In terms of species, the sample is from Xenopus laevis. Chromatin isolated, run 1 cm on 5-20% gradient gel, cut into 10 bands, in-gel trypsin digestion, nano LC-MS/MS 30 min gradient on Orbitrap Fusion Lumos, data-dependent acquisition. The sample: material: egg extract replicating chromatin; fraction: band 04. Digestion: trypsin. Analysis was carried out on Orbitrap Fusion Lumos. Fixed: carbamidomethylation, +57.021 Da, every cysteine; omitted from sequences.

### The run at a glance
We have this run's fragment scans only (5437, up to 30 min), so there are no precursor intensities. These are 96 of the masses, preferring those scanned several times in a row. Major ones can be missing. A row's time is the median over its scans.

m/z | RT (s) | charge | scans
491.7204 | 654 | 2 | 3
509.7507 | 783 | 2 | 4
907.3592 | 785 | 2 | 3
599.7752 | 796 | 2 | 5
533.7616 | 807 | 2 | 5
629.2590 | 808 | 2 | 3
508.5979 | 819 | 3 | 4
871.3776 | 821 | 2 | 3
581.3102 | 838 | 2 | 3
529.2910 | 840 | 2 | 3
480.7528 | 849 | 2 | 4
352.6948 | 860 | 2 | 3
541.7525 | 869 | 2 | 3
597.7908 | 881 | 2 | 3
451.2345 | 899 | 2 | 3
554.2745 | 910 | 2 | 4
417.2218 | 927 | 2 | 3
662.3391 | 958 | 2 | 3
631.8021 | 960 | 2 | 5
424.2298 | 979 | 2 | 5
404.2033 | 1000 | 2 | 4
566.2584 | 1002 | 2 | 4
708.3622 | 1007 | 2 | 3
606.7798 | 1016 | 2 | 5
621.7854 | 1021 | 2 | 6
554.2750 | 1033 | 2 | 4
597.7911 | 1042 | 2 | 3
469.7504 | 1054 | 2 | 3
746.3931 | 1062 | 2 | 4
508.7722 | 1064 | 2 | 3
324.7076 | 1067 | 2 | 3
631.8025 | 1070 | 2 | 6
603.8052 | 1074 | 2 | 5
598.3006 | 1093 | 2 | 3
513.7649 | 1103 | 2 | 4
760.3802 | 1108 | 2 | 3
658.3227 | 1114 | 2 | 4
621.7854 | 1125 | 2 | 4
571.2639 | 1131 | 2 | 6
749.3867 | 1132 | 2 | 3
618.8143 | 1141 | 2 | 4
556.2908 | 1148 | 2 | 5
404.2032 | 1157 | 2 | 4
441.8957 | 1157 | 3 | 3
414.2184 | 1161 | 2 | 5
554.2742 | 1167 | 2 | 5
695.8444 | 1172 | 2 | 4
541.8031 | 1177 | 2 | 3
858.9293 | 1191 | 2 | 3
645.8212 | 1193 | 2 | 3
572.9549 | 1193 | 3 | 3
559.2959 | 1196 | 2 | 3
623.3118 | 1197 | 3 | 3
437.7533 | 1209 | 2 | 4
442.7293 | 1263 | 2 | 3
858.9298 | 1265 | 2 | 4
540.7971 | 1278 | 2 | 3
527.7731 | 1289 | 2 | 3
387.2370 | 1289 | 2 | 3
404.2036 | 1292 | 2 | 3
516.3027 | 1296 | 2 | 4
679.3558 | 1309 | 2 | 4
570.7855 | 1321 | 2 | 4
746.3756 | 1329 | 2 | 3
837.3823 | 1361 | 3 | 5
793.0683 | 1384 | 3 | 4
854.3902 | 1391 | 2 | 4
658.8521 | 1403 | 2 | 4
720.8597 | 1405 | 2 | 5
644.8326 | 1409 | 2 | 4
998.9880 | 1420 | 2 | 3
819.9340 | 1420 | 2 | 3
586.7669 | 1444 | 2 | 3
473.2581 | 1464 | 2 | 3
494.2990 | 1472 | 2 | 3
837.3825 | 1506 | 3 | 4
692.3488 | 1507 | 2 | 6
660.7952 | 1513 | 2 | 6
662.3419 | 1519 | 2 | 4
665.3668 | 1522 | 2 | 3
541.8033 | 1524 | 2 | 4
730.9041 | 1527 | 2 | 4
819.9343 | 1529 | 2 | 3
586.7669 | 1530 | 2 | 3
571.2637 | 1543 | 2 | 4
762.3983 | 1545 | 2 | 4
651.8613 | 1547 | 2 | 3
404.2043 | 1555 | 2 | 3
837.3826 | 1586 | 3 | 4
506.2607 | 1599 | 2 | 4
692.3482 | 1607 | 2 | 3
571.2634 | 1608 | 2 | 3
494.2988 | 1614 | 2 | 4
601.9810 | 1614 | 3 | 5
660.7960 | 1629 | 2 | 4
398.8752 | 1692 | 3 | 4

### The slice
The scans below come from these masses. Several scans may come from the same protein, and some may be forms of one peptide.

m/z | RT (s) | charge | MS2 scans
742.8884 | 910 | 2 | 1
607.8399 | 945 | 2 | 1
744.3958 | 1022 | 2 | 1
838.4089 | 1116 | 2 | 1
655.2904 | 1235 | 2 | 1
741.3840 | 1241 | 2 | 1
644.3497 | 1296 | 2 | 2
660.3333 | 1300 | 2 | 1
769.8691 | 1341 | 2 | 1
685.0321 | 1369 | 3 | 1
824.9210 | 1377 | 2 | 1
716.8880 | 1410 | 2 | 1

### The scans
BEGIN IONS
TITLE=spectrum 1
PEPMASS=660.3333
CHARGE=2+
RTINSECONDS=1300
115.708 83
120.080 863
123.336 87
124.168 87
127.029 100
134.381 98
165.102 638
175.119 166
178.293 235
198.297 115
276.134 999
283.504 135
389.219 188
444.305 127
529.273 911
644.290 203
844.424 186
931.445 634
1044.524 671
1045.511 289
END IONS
Interpreted peaks: 175.119 y1 | 529.273 y4 | 644.290 y5 | 844.424 y7 | 931.445 y8 | 1044.524 y9 | 276.134 b2 | 389.219 b3 | 120.080 imm(F)
Call: FQLSSLDPQER
Confidence: 0.99
Protein: DNA topoisomerase 2-binding protein 1-A (topbp1-A, Q800K6) (or a close relative)

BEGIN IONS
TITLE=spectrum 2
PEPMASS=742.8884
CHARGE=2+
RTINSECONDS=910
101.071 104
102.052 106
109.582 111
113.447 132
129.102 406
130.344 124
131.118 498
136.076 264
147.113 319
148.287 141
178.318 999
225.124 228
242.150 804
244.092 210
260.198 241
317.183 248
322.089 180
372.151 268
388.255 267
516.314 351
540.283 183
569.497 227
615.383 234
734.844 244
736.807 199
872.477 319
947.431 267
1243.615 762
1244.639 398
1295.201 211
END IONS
Interpreted peaks: 147.113 y1 | 260.198 y2 | 388.255 y3 | 516.314 y4 | 615.383 y5 | 872.477 y7 | 1243.615 y10 | 242.150 b2 | 129.102 y1-H2O | 225.124 b2-NH3 | 372.151 int. QDQ | 101.071 imm(Q)
Call: IQDQQEQVQQLK
Confidence: 0.99
Protein: DNA repair protein RAD50.L (rad50.L, A0A1L8GXM0)

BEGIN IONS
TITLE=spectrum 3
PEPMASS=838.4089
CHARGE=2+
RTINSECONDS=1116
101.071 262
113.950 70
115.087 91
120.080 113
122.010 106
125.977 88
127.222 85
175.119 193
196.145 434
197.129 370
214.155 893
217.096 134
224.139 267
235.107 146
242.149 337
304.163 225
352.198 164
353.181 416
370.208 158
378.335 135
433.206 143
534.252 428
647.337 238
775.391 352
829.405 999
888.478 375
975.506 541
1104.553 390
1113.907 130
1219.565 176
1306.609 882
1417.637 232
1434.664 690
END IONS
Interpreted peaks: 175.119 y1 | 304.163 y2 | 433.206 y3 | 534.252 y4 | 647.337 y5 | 775.391 y6 | 888.478 y7 | 975.506 y8 | 1104.553 y9 | 1219.565 y10 | 1306.609 y11 | 1434.664 y12 | 242.149 b2 | 370.208 b3 | 1417.637 y12-NH3 | 224.139 b2-H2O | 352.198 b3-H2O | 353.181 b3-NH3 | 101.071 a1 | 214.155 a2 | 829.405 parent-H2O^2
Call: QIQSDESLQLTEER
Confidence: 0.99
Protein: DNA topoisomerase 2-binding protein 1-A (topbp1-A, Q800K6) (or a close relative)

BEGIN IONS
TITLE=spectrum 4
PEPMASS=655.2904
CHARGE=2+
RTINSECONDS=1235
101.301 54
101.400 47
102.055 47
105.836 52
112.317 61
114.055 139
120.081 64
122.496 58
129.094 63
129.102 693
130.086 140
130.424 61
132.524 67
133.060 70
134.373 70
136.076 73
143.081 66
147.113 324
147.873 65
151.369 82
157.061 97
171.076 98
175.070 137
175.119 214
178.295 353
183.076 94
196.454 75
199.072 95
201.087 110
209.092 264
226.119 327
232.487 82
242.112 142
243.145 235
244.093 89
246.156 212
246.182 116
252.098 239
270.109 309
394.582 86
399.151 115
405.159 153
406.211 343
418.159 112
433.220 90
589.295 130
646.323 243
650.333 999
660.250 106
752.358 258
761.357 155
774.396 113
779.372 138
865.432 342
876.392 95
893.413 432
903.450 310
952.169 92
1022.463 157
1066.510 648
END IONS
Interpreted peaks: 147.113 y1 | 246.182 y2 | 406.211 y3 | 650.333 y5 | 779.372 y6 | 893.413 y7 | 1022.463 y8 | 114.055 b1 | 201.087 b2 | 660.250 b6 | 129.102 y1-H2O | 130.086 y1-NH3 | 761.357 y6-H2O | 876.392 y7-NH3 | 183.076 b2-H2O | 270.109 b3-H2O | 399.151 b4-H2O | 405.159 int. PFC | 418.159 int. SSEN | 102.055 imm(E) | 120.081 imm(F)
Call: [Acetyl]-ASSENEPFCVK
Confidence: 0.99
Protein: DNA topoisomerase 2-binding protein 1-A (topbp1-A, Q800K6)

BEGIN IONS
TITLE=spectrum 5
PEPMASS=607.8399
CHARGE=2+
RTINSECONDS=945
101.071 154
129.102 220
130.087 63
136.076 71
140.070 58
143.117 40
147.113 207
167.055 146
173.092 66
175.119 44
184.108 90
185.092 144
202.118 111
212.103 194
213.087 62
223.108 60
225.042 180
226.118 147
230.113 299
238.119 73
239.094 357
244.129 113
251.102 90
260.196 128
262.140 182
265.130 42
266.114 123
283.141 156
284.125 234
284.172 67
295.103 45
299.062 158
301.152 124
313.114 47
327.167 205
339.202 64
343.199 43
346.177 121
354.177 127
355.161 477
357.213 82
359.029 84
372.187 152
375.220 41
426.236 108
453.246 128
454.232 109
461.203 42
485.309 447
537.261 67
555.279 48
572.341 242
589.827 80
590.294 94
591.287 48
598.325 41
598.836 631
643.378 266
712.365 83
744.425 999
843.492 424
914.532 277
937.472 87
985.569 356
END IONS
Interpreted peaks: 147.113 y1 | 260.196 y2 | 485.309 y4 | 572.341 y5 | 643.378 y6 | 744.425 y7 | 843.492 y8 | 914.532 y9 | 985.569 y10 | 230.113 b2 | 301.152 b3 | 372.187 b4 | 129.102 y1-H2O | 130.087 y1-NH3 | 212.103 b2-H2O | 213.087 b2-NH3 | 283.141 b3-H2O | 284.125 b3-NH3 | 354.177 b4-H2O | 355.161 b4-NH3 | 453.246 b5-H2O | 454.232 b5-NH3 | 555.279 b6-NH3 | 712.365 b8-H2O | 937.472 b10-H2O | 101.071 a1 | 202.118 a2 | 598.836 parent-H2O^2 | 173.092 int. TA | 185.092 int. SP | 226.118 int. PQ | 244.129 int. TAA | 339.202 int. PQL | 343.199 int. TAAV | 426.236 int. SPQL
Call: QTAAVTASPQLK
Confidence: 0.99
Protein: DNA topoisomerase 2-binding protein 1-A (topbp1-A, Q800K6) (or a close relative)

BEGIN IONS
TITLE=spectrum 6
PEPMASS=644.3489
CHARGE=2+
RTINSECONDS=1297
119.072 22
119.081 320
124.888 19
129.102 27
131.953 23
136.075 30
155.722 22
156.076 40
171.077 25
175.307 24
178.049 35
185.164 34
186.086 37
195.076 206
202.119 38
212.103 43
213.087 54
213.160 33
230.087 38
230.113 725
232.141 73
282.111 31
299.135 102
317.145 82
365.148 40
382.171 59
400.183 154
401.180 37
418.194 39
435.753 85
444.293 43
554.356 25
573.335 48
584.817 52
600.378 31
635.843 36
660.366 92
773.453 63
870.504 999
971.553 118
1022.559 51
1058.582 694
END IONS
Interpreted peaks: 232.141 y2 | 444.293 y4 | 573.335 y5 | 660.366 y6 | 773.453 y7 | 870.504 y8 | 435.753 y8^2 | 971.553 y9 | 1058.582 y10 | 230.113 b2 | 317.145 b3 | 418.194 b4 | 584.817 y11-H2O^2 | 212.103 b2-H2O | 213.087 b2-NH3 | 299.135 b3-H2O | 400.183 b4-H2O | 202.119 a2 | 185.164 int. VI-CO | 213.160 int. VI
Call: TQSTPLSEVIGR
Confidence: 0.99
Protein: DNA topoisomerase 2-binding protein 1-A (topbp1-A, Q800K6) (or a close relative)

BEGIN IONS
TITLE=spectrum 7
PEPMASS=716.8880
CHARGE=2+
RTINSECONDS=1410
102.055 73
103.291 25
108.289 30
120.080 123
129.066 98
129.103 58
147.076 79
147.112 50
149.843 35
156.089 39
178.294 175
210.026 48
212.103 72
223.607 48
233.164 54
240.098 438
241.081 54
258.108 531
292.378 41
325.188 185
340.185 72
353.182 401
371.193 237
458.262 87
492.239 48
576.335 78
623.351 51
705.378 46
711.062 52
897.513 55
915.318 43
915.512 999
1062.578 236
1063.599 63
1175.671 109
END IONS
Interpreted peaks: 147.112 y1 | 576.335 y5 | 705.378 y6 | 915.512 y8 | 458.262 y8^2 | 1062.578 y9 | 1175.671 y10 | 258.108 b2 | 371.193 b3 | 129.103 y1-H2O | 897.513 y8-H2O | 240.098 b2-H2O | 241.081 b2-NH3 | 353.182 b3-H2O | 102.055 a1 | 340.185 int. PLE | 120.080 imm(F)
Call: EQLFPLESTLQK
Confidence: 0.99
Protein: DNA repair protein RAD50.L (rad50.L, A0A1L8GXM0)

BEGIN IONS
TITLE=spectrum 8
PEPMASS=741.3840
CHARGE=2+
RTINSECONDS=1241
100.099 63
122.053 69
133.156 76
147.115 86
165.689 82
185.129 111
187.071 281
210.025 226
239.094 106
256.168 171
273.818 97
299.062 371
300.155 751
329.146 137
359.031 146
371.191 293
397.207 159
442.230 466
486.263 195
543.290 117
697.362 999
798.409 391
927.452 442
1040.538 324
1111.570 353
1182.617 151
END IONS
Interpreted peaks: 147.115 y1 | 486.263 y4 | 543.290 y5 | 697.362 y7 | 798.409 y8 | 927.452 y9 | 1040.538 y10 | 1111.570 y11 | 1182.617 y12 | 187.071 b2 | 300.155 b3 | 371.191 b4 | 442.230 b5 | 185.129 int. AL | 256.168 int. ALA
Call: DALAALETPGGPNQK
Confidence: 0.99
Protein: DNA topoisomerase 2-binding protein 1-A (topbp1-A, Q800K6) (or a close relative)

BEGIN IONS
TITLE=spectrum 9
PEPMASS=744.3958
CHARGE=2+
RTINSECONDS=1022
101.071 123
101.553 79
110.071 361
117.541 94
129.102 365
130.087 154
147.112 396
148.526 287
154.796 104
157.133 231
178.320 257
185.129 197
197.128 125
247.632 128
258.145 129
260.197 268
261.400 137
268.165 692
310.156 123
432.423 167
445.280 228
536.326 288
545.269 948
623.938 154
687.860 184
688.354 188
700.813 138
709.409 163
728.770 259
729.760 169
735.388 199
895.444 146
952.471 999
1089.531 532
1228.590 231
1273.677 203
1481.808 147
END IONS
Interpreted peaks: 147.112 y1 | 260.197 y2 | 445.280 y4 | 895.444 y8 | 952.471 y9 | 1089.531 y10 | 545.269 y10^2 | 1273.677 y12 | 687.860 y13^2 | 536.326 b5 | 1228.590 b12 | 129.102 y1-H2O | 130.087 y1-NH3 | 197.128 b2-H2O | 268.165 b3-H2O | 735.388 parent-H2O^2 | 157.133 int. AL-CO | 185.129 int. AL | 101.071 imm(Q) | 110.071 imm(H)
Call: LTALHGGEYTGQLK
Confidence: 0.99
Protein: DNA topoisomerase 2-binding protein 1-A (topbp1-A, Q800K6) (or a close relative)

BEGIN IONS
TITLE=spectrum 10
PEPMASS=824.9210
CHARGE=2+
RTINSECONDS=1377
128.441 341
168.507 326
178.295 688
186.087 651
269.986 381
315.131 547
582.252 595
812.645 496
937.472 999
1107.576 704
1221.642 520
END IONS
Interpreted peaks: 937.472 y9 | 1107.576 y11 | 1221.642 y12 | 186.087 b2 | 315.131 b3 | 582.252 b6-NH3
Call: QGELNGIAASLGAEYR
Confidence: 0.90
Protein: DNA topoisomerase 2-binding protein 1-A (topbp1-A, Q800K6) (or a close relative)

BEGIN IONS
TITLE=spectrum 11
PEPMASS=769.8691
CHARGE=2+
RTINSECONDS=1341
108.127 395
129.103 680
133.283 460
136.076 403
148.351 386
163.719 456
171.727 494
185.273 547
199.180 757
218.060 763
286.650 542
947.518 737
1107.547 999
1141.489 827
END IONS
Interpreted peaks: 947.518 y9 | 1107.547 y10 | 218.060 b2
Call: GCTICVTGLSSLDR
Confidence: 0.60
Next best: none of these (confidence 0.40)
Protein: DNA topoisomerase 2-binding protein 1-A (topbp1-A, Q800K6) (or a close relative), if the peptide is right

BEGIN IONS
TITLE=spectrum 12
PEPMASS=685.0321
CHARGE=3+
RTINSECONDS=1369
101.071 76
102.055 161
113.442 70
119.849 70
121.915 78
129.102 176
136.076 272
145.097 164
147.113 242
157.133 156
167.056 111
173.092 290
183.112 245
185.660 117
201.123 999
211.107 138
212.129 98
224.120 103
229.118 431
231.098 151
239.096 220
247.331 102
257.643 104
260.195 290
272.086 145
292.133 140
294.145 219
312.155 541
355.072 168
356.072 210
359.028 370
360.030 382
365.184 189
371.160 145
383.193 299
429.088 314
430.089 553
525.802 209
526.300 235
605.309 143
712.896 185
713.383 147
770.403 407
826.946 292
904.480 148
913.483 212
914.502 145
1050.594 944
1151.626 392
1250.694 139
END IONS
Interpreted peaks: 147.113 y1 | 260.195 y2 | 1050.594 y9 | 525.802 y9^2 | 1151.626 y10 | 1250.694 y11 | 712.896 y13^2 | 770.403 y14^2 | 826.946 y15^2 | 229.118 b2 | 129.102 y1-H2O | 904.480 y17-NH3^2 | 211.107 b2-H2O | 312.155 b3-H2O | 383.193 b4-H2O | 102.055 a1 | 201.123 a2 | 145.097 int. TA-CO | 173.092 int. TA | 101.071 imm(Q) | 526.300 y9^2+i
Call: EVTAIDSSVTPQHLESVLK
Confidence: 0.99
Protein: Nuclear pore complex protein Nup155 (nup155.L, Q7ZWL0)

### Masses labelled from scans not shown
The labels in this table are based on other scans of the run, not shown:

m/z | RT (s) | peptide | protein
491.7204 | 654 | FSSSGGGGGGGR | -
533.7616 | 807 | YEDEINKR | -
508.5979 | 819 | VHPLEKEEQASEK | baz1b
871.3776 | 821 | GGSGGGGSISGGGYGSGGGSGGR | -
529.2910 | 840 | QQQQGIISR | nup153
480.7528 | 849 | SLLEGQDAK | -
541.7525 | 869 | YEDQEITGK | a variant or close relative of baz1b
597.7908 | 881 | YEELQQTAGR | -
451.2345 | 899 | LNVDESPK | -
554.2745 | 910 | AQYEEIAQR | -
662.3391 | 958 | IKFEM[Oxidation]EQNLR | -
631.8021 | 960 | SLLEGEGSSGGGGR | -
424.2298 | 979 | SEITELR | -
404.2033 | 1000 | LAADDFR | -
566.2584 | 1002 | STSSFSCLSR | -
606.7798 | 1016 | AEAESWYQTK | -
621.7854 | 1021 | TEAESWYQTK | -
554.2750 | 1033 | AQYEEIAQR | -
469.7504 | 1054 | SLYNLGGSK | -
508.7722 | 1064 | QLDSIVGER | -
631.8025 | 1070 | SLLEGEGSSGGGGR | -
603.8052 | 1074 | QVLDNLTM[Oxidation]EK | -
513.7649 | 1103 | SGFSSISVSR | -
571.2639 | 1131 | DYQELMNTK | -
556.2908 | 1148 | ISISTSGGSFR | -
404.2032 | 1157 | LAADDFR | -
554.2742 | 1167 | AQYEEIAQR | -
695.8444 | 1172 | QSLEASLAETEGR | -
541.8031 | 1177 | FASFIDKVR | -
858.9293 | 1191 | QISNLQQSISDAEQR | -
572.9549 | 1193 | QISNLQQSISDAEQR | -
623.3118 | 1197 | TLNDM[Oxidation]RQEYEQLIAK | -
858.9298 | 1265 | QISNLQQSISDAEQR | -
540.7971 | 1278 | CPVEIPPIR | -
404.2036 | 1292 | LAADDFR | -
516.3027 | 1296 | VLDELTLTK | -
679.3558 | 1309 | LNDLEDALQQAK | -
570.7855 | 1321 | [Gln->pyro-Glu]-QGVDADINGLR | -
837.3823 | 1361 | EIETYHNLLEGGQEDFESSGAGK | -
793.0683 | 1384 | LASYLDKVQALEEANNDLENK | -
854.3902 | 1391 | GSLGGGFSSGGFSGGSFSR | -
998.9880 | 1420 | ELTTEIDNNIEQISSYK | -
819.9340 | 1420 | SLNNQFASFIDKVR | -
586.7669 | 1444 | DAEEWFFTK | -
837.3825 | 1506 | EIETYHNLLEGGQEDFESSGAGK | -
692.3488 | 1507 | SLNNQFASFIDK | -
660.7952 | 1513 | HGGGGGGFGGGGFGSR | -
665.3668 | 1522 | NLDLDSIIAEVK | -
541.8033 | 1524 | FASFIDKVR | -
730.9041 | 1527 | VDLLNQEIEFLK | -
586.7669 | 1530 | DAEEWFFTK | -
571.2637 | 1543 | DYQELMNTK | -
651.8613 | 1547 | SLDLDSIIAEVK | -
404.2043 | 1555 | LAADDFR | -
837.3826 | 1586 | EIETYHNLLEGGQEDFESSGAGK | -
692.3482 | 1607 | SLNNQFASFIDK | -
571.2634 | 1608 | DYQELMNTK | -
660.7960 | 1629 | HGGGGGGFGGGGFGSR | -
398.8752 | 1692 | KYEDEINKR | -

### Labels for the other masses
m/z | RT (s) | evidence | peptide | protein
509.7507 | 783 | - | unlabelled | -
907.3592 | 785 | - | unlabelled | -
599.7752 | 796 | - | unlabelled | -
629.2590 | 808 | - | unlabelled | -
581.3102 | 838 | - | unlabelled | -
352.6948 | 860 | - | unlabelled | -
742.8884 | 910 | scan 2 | IQDQQEQVQQLK | rad50.L
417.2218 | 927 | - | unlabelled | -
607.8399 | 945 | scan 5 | QTAAVTASPQLK | topbp1-A (or a close relative)
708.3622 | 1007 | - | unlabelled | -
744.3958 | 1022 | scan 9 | LTALHGGEYTGQLK | topbp1-A (or a close relative)
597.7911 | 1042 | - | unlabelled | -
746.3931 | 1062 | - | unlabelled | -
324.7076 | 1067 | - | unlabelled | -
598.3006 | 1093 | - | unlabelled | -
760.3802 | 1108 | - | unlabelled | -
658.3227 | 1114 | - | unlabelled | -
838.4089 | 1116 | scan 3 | QIQSDESLQLTEER | topbp1-A (or a close relative)
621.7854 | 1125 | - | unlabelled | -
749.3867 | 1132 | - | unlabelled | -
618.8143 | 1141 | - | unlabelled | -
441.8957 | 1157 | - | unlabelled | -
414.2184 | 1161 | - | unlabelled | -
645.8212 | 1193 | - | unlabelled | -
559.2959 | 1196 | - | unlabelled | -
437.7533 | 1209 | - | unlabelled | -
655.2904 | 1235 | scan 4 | [Acetyl]-ASSENEPFCVK | topbp1-A
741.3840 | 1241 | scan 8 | DALAALETPGGPNQK | topbp1-A (or a close relative)
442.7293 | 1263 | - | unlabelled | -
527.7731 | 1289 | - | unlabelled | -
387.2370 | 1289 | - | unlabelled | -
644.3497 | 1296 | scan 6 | TQSTPLSEVIGR | topbp1-A (or a close relative)
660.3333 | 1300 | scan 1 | FQLSSLDPQER | topbp1-A (or a close relative)
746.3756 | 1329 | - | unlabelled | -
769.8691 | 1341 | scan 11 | GCTICVTGLSSLDR (uncertain) | topbp1-A (or a close relative), if the peptide is right
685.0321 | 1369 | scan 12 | EVTAIDSSVTPQHLESVLK | nup155.L
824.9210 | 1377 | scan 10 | QGELNGIAASLGAEYR | topbp1-A (or a close relative)
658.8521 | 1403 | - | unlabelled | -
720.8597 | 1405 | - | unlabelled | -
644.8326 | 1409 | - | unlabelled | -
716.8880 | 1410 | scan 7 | EQLFPLESTLQK | rad50.L
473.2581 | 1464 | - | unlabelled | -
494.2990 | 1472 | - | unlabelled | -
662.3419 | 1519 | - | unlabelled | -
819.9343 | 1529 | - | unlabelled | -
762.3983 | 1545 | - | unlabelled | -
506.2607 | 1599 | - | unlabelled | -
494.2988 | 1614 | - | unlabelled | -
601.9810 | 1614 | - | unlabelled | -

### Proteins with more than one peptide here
- Scans 1, 3, 4, 5, 6, 8, 9 and 10: 8 peptides of DNA topoisomerase 2-binding protein 1-A (topbp1-A, Q800K6). These scans cover residues 2-12, 32-45, 220-233, 833-847, 850-861, 873-884, 912-927 and 1263-1273 of its 1513 residues. 7 of the peptides could also come from a close relative. Scan 11 may belong here too.
- Scans 2 and 7: 2 peptides of DNA repair protein RAD50.L (rad50.L, A0A1L8GXM0). These scans cover residues 853-864 and 910-921 of its 1312 residues.